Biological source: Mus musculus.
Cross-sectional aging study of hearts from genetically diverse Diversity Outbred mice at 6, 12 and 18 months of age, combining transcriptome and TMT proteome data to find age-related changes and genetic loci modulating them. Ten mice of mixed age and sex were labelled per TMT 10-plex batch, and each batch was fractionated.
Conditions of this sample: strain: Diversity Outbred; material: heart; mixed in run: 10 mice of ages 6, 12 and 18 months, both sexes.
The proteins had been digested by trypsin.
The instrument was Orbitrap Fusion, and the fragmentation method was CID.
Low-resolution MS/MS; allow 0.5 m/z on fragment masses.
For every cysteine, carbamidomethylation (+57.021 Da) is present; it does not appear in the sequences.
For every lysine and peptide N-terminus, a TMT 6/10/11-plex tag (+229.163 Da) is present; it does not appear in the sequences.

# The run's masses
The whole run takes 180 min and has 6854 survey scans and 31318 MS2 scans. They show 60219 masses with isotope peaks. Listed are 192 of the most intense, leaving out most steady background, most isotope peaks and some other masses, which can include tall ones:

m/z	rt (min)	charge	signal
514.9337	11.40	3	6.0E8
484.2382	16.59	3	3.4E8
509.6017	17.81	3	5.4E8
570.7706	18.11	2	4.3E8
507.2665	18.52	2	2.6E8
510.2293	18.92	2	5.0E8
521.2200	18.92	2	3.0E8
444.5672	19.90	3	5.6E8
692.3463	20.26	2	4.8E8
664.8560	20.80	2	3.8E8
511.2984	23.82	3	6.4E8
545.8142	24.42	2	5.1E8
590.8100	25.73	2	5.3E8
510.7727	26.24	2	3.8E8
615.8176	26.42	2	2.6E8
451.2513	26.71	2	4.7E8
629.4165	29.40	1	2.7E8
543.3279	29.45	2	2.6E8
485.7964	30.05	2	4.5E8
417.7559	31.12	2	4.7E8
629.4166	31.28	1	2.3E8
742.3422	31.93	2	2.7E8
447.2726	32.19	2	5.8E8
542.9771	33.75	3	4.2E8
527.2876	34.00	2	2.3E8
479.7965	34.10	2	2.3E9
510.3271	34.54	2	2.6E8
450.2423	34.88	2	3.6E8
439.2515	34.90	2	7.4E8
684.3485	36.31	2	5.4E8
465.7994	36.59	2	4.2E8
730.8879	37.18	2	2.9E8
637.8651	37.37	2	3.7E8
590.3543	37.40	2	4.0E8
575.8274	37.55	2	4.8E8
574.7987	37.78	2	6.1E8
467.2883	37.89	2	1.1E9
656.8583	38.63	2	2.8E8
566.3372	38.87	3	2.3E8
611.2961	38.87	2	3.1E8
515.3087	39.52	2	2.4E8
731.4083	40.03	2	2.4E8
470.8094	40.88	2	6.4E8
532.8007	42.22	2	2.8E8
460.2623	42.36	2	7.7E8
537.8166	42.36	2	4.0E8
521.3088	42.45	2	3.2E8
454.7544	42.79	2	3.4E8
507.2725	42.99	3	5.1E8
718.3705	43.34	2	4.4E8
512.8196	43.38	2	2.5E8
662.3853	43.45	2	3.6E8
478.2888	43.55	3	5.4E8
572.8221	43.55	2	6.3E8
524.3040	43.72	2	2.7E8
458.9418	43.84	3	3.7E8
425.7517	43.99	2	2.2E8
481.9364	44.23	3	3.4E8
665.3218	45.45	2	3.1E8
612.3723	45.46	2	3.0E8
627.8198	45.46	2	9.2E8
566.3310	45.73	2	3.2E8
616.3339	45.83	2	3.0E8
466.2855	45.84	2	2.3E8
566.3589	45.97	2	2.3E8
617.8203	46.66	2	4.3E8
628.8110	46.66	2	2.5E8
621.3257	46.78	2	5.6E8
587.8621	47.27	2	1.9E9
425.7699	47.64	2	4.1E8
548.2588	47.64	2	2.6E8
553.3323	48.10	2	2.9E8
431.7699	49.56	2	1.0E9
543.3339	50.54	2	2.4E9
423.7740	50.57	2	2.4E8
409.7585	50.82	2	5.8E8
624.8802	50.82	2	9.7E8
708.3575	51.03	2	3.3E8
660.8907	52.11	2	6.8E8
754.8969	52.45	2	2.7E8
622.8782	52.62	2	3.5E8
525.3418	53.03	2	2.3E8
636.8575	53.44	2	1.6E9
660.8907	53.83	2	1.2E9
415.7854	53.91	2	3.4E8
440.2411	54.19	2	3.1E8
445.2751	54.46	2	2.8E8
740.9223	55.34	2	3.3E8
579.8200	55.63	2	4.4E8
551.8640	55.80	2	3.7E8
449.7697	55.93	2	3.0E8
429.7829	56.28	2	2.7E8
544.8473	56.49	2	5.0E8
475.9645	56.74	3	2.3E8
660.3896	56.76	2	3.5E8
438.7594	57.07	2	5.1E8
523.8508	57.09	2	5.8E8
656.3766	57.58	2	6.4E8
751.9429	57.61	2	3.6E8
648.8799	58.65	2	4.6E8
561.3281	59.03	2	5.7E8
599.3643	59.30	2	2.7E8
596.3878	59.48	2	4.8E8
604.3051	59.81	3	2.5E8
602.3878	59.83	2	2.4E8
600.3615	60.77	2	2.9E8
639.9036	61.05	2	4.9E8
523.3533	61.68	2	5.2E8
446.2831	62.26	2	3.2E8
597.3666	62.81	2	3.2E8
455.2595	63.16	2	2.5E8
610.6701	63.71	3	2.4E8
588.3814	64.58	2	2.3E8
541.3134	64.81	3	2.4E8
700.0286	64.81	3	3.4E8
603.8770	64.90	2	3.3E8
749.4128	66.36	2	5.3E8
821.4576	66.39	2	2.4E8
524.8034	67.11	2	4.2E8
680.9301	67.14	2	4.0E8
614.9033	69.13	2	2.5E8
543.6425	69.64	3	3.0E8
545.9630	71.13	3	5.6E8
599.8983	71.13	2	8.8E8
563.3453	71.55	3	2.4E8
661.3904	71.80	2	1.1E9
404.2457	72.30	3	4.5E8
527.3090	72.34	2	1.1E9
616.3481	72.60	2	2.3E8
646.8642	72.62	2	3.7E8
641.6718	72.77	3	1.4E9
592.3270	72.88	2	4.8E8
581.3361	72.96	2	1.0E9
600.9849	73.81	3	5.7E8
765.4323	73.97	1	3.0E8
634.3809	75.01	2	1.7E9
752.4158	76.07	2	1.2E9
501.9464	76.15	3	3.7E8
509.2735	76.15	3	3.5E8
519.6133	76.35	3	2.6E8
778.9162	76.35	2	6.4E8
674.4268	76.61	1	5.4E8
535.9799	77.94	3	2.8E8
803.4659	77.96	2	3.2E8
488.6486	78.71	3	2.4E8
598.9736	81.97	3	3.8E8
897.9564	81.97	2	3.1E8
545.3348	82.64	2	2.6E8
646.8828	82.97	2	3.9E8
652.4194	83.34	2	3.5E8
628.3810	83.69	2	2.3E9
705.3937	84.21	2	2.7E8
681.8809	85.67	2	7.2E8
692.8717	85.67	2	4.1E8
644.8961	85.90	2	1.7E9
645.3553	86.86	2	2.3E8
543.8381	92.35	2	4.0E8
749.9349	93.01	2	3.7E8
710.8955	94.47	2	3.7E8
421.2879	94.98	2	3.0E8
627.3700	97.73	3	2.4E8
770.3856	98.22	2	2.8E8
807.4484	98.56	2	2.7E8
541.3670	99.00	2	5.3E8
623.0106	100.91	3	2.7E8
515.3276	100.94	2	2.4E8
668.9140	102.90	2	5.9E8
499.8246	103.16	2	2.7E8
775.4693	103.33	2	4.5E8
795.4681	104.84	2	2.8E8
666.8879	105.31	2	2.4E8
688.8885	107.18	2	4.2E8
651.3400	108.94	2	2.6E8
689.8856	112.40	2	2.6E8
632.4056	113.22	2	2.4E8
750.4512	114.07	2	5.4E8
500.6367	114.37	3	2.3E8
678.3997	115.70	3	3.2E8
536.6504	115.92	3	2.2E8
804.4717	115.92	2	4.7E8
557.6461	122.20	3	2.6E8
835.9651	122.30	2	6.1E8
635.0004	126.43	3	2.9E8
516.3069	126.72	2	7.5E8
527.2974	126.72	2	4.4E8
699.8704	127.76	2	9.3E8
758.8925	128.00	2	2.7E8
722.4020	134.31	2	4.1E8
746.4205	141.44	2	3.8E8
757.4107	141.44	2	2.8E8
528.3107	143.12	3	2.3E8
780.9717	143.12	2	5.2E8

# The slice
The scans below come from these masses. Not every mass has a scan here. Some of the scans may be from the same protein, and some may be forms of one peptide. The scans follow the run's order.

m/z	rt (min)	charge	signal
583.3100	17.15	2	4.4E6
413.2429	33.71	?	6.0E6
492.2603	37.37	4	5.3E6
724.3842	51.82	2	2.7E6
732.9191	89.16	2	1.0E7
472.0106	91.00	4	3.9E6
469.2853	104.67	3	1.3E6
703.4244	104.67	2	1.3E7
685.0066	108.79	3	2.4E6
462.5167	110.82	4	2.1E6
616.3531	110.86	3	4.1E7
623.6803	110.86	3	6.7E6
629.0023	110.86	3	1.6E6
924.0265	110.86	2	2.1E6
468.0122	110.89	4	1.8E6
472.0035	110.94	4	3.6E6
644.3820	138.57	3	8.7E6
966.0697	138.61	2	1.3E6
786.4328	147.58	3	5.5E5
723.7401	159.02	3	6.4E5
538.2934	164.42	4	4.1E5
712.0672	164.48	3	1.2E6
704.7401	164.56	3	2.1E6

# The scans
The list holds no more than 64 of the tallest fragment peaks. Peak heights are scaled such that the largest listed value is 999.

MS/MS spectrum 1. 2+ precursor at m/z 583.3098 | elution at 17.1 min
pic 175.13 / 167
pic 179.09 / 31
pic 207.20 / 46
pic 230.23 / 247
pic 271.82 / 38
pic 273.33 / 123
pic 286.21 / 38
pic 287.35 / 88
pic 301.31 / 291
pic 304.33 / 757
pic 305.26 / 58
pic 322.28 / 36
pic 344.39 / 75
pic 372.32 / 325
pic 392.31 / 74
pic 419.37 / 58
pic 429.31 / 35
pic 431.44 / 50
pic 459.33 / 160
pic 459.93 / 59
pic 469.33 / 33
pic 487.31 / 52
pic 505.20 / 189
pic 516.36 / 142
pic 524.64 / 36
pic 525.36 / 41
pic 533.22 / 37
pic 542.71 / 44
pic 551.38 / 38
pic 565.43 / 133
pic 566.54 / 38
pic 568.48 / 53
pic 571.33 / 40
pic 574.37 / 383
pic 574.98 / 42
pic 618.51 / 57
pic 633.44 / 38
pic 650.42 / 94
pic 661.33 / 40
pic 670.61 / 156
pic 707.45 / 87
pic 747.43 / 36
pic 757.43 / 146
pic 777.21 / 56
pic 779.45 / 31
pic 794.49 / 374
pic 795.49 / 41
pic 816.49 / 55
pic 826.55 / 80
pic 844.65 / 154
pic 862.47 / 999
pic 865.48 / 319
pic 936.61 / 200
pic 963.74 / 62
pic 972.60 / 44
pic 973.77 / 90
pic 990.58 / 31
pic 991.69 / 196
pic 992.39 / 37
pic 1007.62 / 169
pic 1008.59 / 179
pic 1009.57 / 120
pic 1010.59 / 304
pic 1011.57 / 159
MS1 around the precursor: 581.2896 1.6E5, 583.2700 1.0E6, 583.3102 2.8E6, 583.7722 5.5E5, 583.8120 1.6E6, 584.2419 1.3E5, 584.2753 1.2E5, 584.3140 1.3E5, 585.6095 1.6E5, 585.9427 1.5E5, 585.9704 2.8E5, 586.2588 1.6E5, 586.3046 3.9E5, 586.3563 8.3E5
Peptide: AASGPGSSFR
Certainty: 99%
Assignments: y1 = 175.13, a1 = 273.33, b1 = 301.31, y2-H2O = 304.33, y2 = 322.28, a2 = 344.39, b2 = 372.32, y3-NH3 = 392.31, a3 = 431.44, b3 = 459.33, b4 = 516.36, precursor-H2O++ = 574.37, y6-NH3 = 633.44, y6 = 650.42, y7 = 707.45, b7 = 757.43, y8 = 794.49, y8 isotope = 795.49, a8 = 816.49, b8-H2O = 826.55, b8 = 844.65, y9 = 865.48, b9 = 991.69

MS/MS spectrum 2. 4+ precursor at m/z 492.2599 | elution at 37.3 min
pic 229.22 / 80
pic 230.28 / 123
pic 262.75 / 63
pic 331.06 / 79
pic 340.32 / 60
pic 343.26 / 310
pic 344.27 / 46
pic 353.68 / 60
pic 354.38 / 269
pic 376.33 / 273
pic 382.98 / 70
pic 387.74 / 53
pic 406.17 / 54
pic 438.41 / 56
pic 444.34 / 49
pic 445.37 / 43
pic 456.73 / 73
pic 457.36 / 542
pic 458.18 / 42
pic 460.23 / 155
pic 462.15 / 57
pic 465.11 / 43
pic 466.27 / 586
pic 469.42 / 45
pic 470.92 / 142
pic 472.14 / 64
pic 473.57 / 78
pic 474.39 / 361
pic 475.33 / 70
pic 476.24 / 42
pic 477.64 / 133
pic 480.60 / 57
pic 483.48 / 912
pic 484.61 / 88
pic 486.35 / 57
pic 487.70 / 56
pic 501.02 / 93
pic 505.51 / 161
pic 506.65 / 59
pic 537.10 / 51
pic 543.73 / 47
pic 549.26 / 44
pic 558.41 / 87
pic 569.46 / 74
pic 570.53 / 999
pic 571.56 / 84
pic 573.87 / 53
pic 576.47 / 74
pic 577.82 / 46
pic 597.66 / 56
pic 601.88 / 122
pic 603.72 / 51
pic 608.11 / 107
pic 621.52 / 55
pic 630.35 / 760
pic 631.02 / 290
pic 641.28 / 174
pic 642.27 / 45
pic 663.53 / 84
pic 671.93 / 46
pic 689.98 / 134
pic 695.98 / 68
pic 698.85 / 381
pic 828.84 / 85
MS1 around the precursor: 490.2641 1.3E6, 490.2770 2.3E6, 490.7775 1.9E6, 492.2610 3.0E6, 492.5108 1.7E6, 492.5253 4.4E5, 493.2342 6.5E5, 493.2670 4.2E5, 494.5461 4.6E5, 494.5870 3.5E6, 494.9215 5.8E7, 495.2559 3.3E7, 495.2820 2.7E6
Peptide: NIIHGSDSVESAEK, carrying a sodium ion in place of a proton (+21.982 Da) at an undetermined site
Certainty: 90%
Assignments: b4++ = 354.38, y1 = 376.33, b2 = 457.36, b2 isotope = 458.18, y7++ = 501.02, y2 = 505.51, y2 isotope = 506.65, y8++ or y3-H2O = 558.41, b3 = 570.53, b3 isotope = 571.56, y3 = 576.47, y9++ = 601.88, y10++ = 630.35, y4 = 663.53, y11-H2O++ = 689.98, b11++ = 695.98, y11++ = 698.85

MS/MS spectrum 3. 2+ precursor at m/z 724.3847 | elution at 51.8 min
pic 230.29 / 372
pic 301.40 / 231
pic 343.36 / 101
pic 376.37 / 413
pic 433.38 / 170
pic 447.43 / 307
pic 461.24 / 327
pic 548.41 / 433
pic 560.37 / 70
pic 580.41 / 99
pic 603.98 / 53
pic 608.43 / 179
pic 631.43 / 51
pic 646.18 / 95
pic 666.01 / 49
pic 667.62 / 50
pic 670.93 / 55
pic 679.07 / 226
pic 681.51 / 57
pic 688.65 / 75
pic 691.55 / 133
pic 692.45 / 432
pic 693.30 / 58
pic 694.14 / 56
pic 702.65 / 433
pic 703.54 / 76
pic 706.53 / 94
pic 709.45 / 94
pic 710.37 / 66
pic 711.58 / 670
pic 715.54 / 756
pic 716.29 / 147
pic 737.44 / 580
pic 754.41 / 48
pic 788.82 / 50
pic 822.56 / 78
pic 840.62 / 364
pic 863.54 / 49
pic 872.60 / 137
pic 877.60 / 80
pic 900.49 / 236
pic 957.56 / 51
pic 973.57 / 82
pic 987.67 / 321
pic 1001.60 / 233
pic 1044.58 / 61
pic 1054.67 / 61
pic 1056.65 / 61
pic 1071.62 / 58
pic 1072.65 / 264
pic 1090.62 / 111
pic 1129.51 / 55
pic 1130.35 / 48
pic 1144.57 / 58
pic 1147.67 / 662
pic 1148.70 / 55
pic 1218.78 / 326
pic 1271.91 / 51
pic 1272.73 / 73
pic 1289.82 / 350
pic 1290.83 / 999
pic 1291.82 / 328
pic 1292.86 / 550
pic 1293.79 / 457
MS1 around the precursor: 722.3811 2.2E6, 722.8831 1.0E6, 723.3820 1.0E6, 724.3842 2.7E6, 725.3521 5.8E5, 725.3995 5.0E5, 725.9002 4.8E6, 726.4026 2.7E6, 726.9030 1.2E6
Peptide: ACFEYTAK
Certainty: 99%
Assignments: b1 = 301.40, y1 = 376.37, a2 = 433.38, y2 = 447.43, b2 = 461.24, y3 = 548.41, a3 = 580.41, b3 = 608.43, a4 = 709.45, y4 = 711.58, precursor-H2O++ = 715.54, b4 = 737.44, y5-H2O = 822.56, y5 = 840.62, a5 = 872.60, b5 = 900.49, a6 = 973.57, y6 = 987.67, b6 = 1001.60, a7 = 1044.58, b7-H2O = 1054.67, b7 = 1072.65, y7 = 1147.67, y7 isotope = 1148.70

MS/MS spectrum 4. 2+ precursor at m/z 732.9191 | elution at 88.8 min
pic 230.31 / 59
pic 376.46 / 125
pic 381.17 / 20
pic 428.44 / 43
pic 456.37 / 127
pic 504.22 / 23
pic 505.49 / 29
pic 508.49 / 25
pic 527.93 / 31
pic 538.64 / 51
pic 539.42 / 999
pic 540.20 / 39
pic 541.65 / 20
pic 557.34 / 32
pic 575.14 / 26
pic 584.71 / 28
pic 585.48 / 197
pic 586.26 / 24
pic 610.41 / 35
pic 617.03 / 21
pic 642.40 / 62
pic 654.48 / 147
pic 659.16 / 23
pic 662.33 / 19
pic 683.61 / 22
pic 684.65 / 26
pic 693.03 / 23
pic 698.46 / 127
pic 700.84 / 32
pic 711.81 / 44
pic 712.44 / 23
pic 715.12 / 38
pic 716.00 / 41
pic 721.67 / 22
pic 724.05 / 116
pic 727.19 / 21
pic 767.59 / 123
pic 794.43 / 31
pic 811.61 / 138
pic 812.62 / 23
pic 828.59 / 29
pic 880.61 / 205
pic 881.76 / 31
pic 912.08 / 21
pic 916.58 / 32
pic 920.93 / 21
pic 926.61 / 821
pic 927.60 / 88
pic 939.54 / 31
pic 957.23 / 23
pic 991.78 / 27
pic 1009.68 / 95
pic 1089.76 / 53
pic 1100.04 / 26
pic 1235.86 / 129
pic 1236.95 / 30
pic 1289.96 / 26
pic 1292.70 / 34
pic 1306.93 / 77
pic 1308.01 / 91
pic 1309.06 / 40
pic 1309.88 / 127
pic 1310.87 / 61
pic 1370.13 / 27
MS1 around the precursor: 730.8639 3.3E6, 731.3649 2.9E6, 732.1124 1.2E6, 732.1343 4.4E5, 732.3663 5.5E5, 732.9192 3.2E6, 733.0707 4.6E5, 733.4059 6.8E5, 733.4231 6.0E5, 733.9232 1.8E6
Peptide: PEELIDYK
Certainty: 99%
Assignments: y1 = 376.46, a2 = 428.44, b2 = 456.37, y6++ = 505.49, y2 = 539.42, a3 = 557.34, b3 = 585.48, y3 = 654.48, b4 = 698.46, precursor-H2O++ = 724.05, y4 = 767.59, b5 = 811.61, b5 isotope = 812.62, y5 = 880.61, y5 isotope = 881.76, b6 = 926.61, b6 isotope = 927.60, y6 = 1009.68, b7 = 1089.76

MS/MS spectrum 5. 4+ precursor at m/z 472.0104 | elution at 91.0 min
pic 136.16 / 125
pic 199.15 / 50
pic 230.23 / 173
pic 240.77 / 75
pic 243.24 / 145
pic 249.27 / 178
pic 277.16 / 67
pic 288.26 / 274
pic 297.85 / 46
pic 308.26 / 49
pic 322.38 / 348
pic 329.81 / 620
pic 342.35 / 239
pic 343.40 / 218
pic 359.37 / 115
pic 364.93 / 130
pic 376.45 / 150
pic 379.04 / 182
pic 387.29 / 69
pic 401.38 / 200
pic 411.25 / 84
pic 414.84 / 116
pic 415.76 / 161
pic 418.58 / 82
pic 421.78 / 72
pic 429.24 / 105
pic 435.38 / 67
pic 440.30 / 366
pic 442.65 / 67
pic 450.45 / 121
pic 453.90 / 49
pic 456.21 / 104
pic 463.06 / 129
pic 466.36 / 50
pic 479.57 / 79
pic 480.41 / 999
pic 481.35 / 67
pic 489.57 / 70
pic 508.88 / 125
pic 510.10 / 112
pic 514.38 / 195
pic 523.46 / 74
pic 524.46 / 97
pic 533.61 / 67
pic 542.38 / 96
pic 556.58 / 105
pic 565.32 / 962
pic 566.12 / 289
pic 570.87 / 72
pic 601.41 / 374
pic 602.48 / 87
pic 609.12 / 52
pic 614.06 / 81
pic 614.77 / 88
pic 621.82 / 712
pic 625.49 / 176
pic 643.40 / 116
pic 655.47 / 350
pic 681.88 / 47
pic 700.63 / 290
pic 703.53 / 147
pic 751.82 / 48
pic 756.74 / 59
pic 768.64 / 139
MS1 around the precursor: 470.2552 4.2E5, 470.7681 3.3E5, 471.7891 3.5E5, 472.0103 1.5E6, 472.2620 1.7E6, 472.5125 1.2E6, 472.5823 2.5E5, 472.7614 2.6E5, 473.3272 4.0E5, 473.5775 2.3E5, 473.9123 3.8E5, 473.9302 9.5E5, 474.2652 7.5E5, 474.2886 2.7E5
Peptide: unassigned

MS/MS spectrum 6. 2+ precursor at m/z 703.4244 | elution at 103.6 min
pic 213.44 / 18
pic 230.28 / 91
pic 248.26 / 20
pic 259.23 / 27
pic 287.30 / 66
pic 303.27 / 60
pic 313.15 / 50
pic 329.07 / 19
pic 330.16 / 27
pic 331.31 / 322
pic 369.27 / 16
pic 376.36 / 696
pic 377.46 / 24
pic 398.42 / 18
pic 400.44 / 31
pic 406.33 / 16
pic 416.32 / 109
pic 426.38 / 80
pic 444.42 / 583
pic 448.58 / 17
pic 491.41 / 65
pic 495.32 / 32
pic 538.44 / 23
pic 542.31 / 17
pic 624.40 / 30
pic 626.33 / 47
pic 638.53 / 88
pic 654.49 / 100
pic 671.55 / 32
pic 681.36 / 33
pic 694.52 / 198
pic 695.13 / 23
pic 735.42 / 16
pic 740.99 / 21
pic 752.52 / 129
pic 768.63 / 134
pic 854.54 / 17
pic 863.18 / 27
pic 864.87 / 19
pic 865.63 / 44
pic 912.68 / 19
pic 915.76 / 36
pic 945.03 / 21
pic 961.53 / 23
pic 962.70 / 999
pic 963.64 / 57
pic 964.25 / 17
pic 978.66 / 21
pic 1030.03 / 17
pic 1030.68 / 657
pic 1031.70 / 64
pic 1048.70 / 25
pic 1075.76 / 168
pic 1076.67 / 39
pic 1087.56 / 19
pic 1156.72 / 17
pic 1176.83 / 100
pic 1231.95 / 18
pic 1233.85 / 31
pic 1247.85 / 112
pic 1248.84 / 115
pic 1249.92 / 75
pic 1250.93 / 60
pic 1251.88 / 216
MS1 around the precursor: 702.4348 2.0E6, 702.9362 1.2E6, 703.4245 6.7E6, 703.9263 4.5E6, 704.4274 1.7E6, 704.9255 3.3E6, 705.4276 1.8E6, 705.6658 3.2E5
Peptide: TLPLNFDK
Certainty: 99%
Assignments: a1 = 303.27, b1 = 331.31, y1 = 376.36, y1 isotope = 377.46, a2 = 416.32, b2-H2O = 426.38, b2 = 444.42, y2 = 491.41, y7++ = 538.44, y3 = 638.53, b4 = 654.49, precursor-H2O++ = 694.52, y4 = 752.52, b5 = 768.63, y5 = 865.63, b6 = 915.76, y6 = 962.70, y6 isotope = 963.64, b7 = 1030.68, b7 isotope = 1031.70, y7 = 1075.76, y7 isotope = 1076.67

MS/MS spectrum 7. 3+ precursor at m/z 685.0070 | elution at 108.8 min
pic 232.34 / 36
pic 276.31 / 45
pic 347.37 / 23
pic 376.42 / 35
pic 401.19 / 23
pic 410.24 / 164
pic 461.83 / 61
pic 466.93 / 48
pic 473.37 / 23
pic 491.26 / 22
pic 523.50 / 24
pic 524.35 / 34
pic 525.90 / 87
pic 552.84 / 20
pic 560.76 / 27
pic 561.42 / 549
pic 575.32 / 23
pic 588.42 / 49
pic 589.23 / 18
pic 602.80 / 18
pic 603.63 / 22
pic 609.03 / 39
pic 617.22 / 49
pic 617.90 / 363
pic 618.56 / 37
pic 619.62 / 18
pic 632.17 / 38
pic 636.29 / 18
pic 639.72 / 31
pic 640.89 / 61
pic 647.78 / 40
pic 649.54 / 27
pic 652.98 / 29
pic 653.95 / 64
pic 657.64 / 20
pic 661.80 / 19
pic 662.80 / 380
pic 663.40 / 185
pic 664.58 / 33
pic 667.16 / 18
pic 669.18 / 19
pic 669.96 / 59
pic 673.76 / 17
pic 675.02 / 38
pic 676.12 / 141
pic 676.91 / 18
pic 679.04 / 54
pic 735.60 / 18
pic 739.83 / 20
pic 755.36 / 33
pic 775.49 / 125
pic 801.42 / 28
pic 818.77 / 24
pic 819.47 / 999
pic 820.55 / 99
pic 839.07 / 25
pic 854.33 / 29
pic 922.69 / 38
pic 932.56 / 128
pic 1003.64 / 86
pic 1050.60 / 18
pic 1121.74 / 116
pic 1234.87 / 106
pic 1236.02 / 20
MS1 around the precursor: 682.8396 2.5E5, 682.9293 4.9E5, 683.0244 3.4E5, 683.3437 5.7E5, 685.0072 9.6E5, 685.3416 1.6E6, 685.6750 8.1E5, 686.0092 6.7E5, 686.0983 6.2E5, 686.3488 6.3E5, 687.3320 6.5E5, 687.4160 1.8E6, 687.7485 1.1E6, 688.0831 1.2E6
Peptide: ISDTEFQALPM[Oxidation]DLDGR
Certainty: 99%
Assignments: y2 = 232.34, y3 = 347.37, y7++ = 410.24, y8++ = 466.93, b7++ = 525.90, b8++ = 561.42, y5 = 575.32, b9-H2O++ = 609.03, b9++ = 617.90, b5 = 775.49, y7-H2O = 801.42, y7 = 819.47, y7 isotope = 820.55, b6 = 922.69, y8 = 932.56, y9 = 1003.64, b7 = 1050.60, b8 = 1121.74, b9 = 1234.87, b9 isotope = 1236.02

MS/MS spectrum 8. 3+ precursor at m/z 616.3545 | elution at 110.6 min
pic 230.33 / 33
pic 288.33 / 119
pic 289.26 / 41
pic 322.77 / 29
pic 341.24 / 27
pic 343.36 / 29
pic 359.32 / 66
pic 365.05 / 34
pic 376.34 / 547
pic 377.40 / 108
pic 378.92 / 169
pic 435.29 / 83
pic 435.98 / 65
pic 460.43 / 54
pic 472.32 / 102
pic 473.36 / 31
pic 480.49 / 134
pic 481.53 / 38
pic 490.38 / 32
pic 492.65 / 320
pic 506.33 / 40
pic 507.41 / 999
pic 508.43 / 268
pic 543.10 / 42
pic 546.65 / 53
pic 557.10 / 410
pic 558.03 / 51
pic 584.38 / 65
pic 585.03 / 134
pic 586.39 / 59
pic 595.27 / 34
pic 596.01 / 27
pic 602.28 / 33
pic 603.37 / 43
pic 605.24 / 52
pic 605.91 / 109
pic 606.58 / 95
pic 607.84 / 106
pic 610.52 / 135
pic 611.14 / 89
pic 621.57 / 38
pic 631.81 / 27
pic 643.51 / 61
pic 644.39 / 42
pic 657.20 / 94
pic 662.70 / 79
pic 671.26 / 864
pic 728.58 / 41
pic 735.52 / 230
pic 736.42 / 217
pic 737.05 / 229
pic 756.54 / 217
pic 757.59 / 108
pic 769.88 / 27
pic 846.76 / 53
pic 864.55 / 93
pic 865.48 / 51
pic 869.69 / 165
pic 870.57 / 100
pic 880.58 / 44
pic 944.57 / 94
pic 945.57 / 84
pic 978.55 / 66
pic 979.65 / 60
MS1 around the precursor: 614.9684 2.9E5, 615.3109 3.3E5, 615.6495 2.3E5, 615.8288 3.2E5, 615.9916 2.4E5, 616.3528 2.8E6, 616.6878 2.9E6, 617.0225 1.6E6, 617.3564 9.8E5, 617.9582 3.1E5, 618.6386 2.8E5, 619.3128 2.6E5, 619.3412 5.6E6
Peptide: IHYLLNEDIMK
Certainty: 99%
Assignments: b1 = 343.36, y1 = 376.34, y1 isotope = 377.40, b4++ = 378.92, b5++ = 435.29, b2 = 480.49, b2 isotope = 481.53, b6++ = 492.65, y2 = 507.41, y2 isotope = 508.43, b7++ = 557.10, precursor-H2O+++ = 610.52, b3 = 643.51, b9++ = 671.26, y4 = 735.52, b4 = 756.54, b4 isotope = 757.59, y5 = 864.55, y5 isotope = 865.48, b5 = 869.69, b5 isotope = 870.57, y6 = 978.55

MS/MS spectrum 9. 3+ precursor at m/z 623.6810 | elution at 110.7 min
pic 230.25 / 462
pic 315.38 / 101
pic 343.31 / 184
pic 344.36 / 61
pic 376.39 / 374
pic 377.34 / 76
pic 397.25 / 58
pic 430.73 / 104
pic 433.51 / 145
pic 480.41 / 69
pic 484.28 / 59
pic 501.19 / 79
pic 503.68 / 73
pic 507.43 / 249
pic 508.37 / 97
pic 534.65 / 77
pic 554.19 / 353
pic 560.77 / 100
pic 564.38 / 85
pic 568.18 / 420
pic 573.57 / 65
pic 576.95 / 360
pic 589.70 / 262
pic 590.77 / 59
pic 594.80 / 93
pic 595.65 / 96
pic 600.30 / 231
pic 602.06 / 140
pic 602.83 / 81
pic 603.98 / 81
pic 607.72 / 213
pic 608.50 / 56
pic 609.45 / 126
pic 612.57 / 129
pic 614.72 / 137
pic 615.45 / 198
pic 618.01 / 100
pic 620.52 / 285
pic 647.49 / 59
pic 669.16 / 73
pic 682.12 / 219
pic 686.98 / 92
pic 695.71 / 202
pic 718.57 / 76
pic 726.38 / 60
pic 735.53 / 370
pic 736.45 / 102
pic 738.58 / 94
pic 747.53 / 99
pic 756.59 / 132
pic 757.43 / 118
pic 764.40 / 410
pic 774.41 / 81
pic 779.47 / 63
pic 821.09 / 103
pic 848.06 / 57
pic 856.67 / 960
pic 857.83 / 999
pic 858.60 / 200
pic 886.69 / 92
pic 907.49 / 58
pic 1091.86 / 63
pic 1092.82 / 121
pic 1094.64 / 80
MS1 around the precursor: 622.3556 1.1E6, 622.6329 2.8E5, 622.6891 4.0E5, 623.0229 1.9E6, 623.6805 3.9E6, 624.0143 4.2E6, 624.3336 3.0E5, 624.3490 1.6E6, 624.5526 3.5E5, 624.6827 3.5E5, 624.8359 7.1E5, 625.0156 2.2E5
Relative to scan 8, this peptide measures about 21.98 Da heavier. The peaks in common include scan 8's b1, b2, b4, y1, y2 and y4. Moved by the same mass, divided by the ion's charge: that scan's b7++ to 568.18, b9++ to 682.12, y5 to 886.69.
Peptide: IHYLLNEDIMK and a sodium ion in place of a proton (+21.982 Da), position not fixed by the fragments
Certainty: 90%
Assignments: a1 = 315.38, b1 = 343.31, y1 = 376.39, y1 isotope = 377.34, b2 = 480.41, y2 = 507.43, y2 isotope = 508.37, b7++ = 568.18, a3 = 615.45, precursor-H2O+++ = 618.01, y3 = 620.52, b9++ = 682.12, y9++ = 695.71, y4-NH3 = 718.57, y4 = 735.53, y4 isotope = 736.45, b4-H2O or b10-H2O++ = 738.58, b10++ = 747.53, b4 = 756.59, y5 = 886.69

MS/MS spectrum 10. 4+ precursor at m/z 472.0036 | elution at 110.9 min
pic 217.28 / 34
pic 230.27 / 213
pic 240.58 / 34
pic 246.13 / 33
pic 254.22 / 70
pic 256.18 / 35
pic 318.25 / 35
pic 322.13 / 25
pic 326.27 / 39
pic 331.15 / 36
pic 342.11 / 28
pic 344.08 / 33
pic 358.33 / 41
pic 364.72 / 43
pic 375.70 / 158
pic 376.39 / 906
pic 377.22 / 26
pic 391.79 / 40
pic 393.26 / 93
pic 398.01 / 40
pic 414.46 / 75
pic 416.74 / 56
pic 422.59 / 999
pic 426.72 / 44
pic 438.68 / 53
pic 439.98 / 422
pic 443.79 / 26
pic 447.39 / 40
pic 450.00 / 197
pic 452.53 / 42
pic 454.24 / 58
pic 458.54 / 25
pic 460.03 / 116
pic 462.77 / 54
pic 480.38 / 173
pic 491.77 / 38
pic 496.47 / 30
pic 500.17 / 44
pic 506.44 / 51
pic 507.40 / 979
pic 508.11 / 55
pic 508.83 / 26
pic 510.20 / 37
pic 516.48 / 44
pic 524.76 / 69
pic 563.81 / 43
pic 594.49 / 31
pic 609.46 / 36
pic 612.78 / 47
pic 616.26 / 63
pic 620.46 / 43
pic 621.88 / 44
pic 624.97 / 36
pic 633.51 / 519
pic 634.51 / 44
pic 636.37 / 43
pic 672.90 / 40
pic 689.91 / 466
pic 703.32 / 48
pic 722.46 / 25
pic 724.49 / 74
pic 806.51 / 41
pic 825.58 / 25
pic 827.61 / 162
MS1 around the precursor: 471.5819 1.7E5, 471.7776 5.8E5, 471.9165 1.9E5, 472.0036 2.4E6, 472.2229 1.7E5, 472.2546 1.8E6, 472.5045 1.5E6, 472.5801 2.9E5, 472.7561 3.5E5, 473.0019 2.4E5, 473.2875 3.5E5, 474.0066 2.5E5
Compared with scan 8, the neutral mass is about 37.94 Da heavier. Shared peaks include scan 8's b2, y1 and y2. Moved by the same mass, divided by the ion's charge: that scan's b9++ to 689.91.
Peptide: IHYLLNEDIMK, carrying a calcium ion in place of two protons (+37.947 Da) at an undetermined site
Certainty: 90%
Assignments: y1 = 376.39, y1 isotope = 377.22, b2 = 480.38, y2 = 507.40, y3 = 620.46, b8++ = 633.51, b9++ = 689.91

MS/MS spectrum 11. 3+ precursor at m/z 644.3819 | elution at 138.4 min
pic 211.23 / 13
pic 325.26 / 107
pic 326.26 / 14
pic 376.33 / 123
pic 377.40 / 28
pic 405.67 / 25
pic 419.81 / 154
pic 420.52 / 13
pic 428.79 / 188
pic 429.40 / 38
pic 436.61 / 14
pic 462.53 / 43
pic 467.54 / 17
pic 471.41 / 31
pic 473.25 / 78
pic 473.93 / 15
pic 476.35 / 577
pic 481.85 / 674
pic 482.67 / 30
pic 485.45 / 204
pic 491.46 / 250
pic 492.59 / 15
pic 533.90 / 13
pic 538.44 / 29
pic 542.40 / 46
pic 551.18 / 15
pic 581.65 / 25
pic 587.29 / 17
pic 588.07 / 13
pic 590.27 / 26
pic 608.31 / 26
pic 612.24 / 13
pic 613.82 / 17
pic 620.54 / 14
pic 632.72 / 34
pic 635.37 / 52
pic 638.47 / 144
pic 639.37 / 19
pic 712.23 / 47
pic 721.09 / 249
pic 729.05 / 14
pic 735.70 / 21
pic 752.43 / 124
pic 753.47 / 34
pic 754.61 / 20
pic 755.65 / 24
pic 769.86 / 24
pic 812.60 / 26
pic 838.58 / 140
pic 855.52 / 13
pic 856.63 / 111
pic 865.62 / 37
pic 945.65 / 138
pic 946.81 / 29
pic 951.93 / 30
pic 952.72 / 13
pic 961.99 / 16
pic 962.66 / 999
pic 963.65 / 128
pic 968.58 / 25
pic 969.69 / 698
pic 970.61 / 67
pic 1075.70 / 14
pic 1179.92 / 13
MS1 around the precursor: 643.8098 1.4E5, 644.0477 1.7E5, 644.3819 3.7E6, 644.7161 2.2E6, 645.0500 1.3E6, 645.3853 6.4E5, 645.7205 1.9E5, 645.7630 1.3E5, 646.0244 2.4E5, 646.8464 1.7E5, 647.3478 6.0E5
Compared with scan 6, the neutral mass is about 525.29 Da heavier. Shared peaks include that scan's y1, y2, y3, y4, y5, y6, y7 and y7++. Shifted by that mass: that scan's b1 to 856.63 (b6 here), b2 to 969.69 (b7 here).
Peptide: ALQVNTLPLNFDK
Certainty: 99%
Assignments: y1 = 376.33, y1 isotope = 377.40, b6-H2O++ = 419.81, b6++ = 428.79, b7-H2O++ = 476.35, y6++ = 481.85, b7++ = 485.45, y2 = 491.46, y2 isotope = 492.59, y7++ = 538.44, b3 = 542.40, b9-H2O++ = 581.65, y3 = 638.47, y3 isotope = 639.37, b11-H2O++ = 712.23, b11++ = 721.09, y4 = 752.43, y4 isotope = 753.47, b5 = 755.65, b6-H2O = 838.58, b6 = 856.63, y5 = 865.62, y6-NH3 = 945.65, y6-NH3 isotope = 946.81, y6 = 962.66, y6 isotope = 963.65, b7 = 969.69, b7 isotope = 970.61, y7 = 1075.70

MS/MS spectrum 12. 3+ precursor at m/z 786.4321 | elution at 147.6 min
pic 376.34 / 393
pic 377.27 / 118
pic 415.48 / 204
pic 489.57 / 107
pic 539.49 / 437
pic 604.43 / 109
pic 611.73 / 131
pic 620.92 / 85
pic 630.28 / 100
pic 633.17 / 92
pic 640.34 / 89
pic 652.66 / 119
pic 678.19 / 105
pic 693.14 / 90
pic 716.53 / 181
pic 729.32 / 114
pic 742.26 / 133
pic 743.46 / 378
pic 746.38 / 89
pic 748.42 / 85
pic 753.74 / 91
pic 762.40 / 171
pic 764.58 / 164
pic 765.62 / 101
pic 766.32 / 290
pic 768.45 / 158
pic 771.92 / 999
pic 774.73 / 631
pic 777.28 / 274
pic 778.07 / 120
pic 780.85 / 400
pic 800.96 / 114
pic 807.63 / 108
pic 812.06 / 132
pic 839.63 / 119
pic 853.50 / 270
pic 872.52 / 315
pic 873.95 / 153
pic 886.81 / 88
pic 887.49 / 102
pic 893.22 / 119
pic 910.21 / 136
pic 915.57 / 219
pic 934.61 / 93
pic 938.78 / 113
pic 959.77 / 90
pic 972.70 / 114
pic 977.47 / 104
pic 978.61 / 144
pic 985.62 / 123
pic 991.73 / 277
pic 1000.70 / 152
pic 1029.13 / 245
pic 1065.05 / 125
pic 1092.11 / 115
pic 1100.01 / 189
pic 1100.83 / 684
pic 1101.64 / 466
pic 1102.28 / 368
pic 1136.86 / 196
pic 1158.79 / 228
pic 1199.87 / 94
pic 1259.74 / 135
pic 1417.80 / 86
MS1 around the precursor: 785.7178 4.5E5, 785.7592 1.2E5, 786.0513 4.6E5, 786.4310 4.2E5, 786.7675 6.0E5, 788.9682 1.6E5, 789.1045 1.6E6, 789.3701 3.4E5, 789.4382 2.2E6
Peptide: no reliable match

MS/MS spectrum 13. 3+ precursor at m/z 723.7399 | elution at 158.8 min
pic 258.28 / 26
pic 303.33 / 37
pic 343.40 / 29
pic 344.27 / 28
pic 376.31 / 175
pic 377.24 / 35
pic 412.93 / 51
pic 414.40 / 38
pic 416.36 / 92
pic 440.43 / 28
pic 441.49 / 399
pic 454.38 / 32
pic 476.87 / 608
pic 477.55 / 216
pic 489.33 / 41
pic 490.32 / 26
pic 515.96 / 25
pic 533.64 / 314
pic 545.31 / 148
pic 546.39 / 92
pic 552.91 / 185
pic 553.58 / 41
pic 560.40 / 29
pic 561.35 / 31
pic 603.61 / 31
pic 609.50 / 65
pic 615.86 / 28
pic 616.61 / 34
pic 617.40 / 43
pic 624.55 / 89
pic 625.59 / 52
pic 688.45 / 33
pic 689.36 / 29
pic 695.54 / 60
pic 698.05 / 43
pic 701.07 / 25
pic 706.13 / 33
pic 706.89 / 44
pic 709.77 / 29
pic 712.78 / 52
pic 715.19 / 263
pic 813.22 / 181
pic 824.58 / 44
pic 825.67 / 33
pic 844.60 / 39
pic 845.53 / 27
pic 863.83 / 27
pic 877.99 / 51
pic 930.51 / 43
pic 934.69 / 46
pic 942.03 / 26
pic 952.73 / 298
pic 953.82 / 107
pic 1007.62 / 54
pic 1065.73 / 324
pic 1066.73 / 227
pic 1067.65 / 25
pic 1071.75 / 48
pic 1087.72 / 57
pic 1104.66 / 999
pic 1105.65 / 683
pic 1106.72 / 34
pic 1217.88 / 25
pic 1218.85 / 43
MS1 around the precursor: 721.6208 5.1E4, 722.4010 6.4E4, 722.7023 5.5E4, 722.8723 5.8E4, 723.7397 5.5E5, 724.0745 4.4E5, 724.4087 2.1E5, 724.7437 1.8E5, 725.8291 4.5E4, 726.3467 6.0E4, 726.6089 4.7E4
Peptide: IAPLAEGALPYN[Deamidated]LAELQR
Certainty: 85%
Assignments: y2 = 303.33, b1 = 343.40, b2 = 414.40, y3 = 416.36, b7++ = 441.49, b8++ = 476.87, b9++ = 533.64, y4 = 545.31, y9++ = 552.91, y10++ = 609.50, b4 = 624.55, b5 = 695.54, b14++ = 813.22, b6 = 824.58, y7 = 844.60, y7 isotope = 845.53, b8 = 952.73, b8 isotope = 953.82, y8 = 1007.62, b9 = 1065.73, b9 isotope = 1066.73, y9 = 1104.66, y9 isotope = 1105.65, y10 = 1217.88

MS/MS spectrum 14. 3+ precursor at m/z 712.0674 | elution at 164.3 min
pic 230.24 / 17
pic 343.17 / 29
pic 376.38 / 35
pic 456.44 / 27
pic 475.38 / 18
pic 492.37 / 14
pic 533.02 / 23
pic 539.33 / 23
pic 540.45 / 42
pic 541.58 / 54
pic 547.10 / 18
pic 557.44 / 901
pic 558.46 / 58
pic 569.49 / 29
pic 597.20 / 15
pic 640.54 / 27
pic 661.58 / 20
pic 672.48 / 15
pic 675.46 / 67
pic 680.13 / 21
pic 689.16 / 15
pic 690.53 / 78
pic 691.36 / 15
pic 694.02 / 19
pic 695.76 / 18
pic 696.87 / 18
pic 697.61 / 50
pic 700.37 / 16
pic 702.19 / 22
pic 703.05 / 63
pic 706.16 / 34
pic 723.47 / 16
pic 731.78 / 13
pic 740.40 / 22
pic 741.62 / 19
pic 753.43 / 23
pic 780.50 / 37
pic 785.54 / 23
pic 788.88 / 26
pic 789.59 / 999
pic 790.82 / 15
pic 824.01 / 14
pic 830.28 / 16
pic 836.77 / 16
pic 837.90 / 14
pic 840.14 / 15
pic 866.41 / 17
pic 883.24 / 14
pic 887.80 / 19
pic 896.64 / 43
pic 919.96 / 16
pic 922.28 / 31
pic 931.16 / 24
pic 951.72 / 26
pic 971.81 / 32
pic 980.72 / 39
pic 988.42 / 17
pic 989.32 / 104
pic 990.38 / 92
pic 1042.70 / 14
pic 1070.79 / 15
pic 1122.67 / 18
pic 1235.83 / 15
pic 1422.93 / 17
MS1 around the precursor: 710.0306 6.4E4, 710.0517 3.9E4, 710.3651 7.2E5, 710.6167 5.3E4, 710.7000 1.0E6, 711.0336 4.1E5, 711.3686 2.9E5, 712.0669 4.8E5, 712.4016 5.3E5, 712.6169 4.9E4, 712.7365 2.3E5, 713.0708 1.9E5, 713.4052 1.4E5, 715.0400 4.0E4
Peptide: LLLATISEQELDPVSVR and a sodium ion in place of a proton (+21.982 Da), position not fixed by the fragments
Certainty: 90%
Assignments: b2 = 456.44, y9++ = 533.02, y5-H2O = 539.33, y5-NH3 = 540.45, a3 = 541.58, y5 = 557.44, y5 isotope = 558.46, b3 = 569.49, b4 = 640.54, b10++ = 675.46, y12++ = 697.61, precursor-H2O+++ = 706.16, b12-H2O++ = 780.50, y7 = 785.54, b12++ = 789.59, y16++ = 896.64, b15-H2O++ = 922.28, b15++ = 931.16, b16-H2O++ = 971.81, b16++ = 980.72

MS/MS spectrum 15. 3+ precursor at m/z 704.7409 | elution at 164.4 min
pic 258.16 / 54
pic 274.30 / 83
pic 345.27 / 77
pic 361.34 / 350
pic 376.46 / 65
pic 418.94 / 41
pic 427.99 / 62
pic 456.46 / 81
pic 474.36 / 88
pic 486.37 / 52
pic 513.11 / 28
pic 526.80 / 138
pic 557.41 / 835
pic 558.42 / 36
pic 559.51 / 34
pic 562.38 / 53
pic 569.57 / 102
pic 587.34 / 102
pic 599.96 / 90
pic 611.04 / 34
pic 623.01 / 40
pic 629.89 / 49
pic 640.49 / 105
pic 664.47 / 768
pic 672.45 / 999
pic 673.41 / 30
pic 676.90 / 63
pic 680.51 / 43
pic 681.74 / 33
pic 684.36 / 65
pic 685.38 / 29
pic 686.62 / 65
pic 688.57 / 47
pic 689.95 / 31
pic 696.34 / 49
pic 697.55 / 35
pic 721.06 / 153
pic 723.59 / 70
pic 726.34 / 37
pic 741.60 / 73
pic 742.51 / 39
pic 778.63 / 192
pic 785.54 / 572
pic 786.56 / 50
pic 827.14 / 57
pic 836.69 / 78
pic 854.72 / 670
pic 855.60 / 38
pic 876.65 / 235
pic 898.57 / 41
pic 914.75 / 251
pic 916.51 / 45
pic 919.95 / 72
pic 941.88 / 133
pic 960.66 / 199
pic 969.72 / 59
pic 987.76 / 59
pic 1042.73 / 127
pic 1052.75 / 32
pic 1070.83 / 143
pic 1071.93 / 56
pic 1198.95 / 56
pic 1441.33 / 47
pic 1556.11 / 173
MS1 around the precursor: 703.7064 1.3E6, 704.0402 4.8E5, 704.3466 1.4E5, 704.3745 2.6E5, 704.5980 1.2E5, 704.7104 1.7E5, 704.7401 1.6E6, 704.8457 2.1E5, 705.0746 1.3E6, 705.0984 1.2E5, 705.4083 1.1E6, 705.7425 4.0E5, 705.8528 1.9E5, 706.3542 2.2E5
Against scan 14, this peptide measures about 21.98 Da lighter. Recurring here: that scan's b2, b3, b4, y5 and y7. Moved by the same mass, divided by the ion's charge: scan 14's b10++ to 664.47, b12++ to 778.63, b16++ to 969.72, y12++ to 686.62.
Peptide: LLLATISEQELDPVSVR
Certainty: 99%
Assignments: y2 = 274.30, y3 = 361.34, b2 = 456.46, b8-H2O++ = 526.80, y5 = 557.41, y5 isotope = 558.42, b3 = 569.57, b9++ = 599.96, y11++ = 629.89, b4 = 640.49, b10++ = 664.47, y6 = 672.45, y6 isotope = 673.41, y12++ = 686.62, b11++ = 721.06, b5-H2O = 723.59, b5 = 741.60, b5 isotope = 742.51, b12++ = 778.63, y7 = 785.54, y7 isotope = 786.56, b13++ = 827.14, b6-H2O = 836.69, b6 = 854.72, b6 isotope = 855.60, b14++ or y16-H2O++ = 876.65, y8 = 914.75, b7 = 941.88, b16-H2O++ = 960.66, b16++ = 969.72, y9 = 1042.73, b8-H2O = 1052.75, b8 = 1070.83, b8 isotope = 1071.93, b9 = 1198.95, b12 = 1556.11

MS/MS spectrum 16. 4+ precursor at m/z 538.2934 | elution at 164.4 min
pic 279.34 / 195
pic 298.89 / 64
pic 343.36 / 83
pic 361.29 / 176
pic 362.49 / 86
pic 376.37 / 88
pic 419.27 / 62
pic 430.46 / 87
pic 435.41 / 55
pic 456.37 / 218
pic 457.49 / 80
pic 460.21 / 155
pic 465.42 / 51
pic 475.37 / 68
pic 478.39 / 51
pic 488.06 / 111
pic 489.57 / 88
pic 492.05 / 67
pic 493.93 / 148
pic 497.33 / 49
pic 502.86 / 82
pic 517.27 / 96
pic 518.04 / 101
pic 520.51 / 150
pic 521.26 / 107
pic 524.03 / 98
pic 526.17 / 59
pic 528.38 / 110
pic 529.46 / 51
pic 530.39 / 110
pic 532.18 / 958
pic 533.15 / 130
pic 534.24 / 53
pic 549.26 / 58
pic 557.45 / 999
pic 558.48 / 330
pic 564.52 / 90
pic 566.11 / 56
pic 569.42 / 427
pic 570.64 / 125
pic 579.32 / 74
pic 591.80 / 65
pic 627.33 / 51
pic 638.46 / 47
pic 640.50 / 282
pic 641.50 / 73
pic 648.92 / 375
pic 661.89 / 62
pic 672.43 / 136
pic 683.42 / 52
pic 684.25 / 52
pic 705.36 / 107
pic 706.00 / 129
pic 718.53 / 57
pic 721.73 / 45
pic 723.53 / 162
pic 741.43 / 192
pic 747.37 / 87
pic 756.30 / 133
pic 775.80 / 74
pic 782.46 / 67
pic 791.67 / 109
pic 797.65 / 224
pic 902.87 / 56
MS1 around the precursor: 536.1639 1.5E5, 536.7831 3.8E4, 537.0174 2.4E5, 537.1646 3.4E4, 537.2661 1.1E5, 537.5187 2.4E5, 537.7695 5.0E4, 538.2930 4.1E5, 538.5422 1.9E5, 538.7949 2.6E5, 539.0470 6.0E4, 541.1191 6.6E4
Against scan 15, the neutral mass is about 37.94 Da heavier. The peaks in common include scan 15's b2, b3, b4, b5, y3, y5 and y6. Shifted by that mass, divided by the ion's charge: scan 15's b10++ to 683.42, b12++ to 797.65, y11++ to 648.92, y12++ to 705.36.
Peptide: LLLATISEQELDPVSVR and a calcium ion in place of two protons (+37.947 Da), position not fixed by the fragments
Certainty: 90%
Assignments: y5++ = 279.34, b1 = 343.36, y3 = 361.29, b2 = 456.37, b2 isotope = 457.49, y4 = 460.21, y5 = 557.45, y5 isotope = 558.48, b3 = 569.42, b4 = 640.50, b4 isotope = 641.50, y11++ = 648.92, y6 = 672.43, b10++ = 683.42, y12++ = 705.36, b5-H2O = 723.53, b5 = 741.43, y14++ = 791.67, b12++ = 797.65

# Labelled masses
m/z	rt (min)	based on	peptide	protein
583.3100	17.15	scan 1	AASGPGSSFR	Pzp
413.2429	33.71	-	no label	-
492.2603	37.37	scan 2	NIIHGSDSVESAEK with a sodium ion in place of a proton (+21.982 Da) (unlocalised)	Nme2
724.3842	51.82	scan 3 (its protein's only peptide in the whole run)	ACFEYTAK	Itga6 (rests on one peptide)
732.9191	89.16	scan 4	PEELIDYK	Nme2
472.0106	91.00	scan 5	no label	-
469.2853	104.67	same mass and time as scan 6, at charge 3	TLPLNFDK	Pzp
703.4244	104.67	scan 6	TLPLNFDK	Pzp
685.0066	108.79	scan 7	ISDTEFQALPM[Oxidation]DLDGR	Itga7
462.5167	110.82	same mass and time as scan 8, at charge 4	IHYLLNEDIMK	Pzp
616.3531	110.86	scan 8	IHYLLNEDIMK	Pzp
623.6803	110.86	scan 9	IHYLLNEDIMK with a sodium ion in place of a proton (+21.982 Da) (unlocalised)	Pzp
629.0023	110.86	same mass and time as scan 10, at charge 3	IHYLLNEDIMK and a calcium ion in place of two protons (+37.947 Da), position not fixed by the fragments	Pzp
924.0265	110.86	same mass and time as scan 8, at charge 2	IHYLLNEDIMK	Pzp
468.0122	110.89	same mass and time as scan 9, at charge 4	IHYLLNEDIMK plus a sodium ion in place of a proton (+21.982 Da), site not determined	Pzp
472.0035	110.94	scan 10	IHYLLNEDIMK with a calcium ion in place of two protons (+37.947 Da) (unlocalised)	Pzp
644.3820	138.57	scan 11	ALQVNTLPLNFDK	Pzp
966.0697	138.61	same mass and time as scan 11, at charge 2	ALQVNTLPLNFDK	Pzp
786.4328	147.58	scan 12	no label	-
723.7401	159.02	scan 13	IAPLAEGALPYN[Deamidated]LAELQR	Slc25a12
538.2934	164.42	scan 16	LLLATISEQELDPVSVR with a calcium ion in place of two protons (+37.947 Da) (unlocalised)	Itga7
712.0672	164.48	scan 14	LLLATISEQELDPVSVR plus a sodium ion in place of a proton (+21.982 Da), site not determined	Itga7
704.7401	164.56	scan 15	LLLATISEQELDPVSVR	Itga7

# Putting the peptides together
- Scans 1, 6, 8, 9, 10 and 11: 4 peptides of Pregnancy zone protein (Pzp, Q61838). These scans cover residues 477-487, 709-718 and 1361-1373 of its 1495 residues.
- Scans 2 and 4: 2 peptides of Nucleoside diphosphate kinase B (Nme2, Q01768). These scans cover residues 115-128 and 136-143 of its 152 residues.
- Scans 7, 14, 15 and 16: 2 peptides of Integrin alpha-7 (Itga7, Q61738). These scans cover residues 702-717 and 826-842 of its 1179 residues.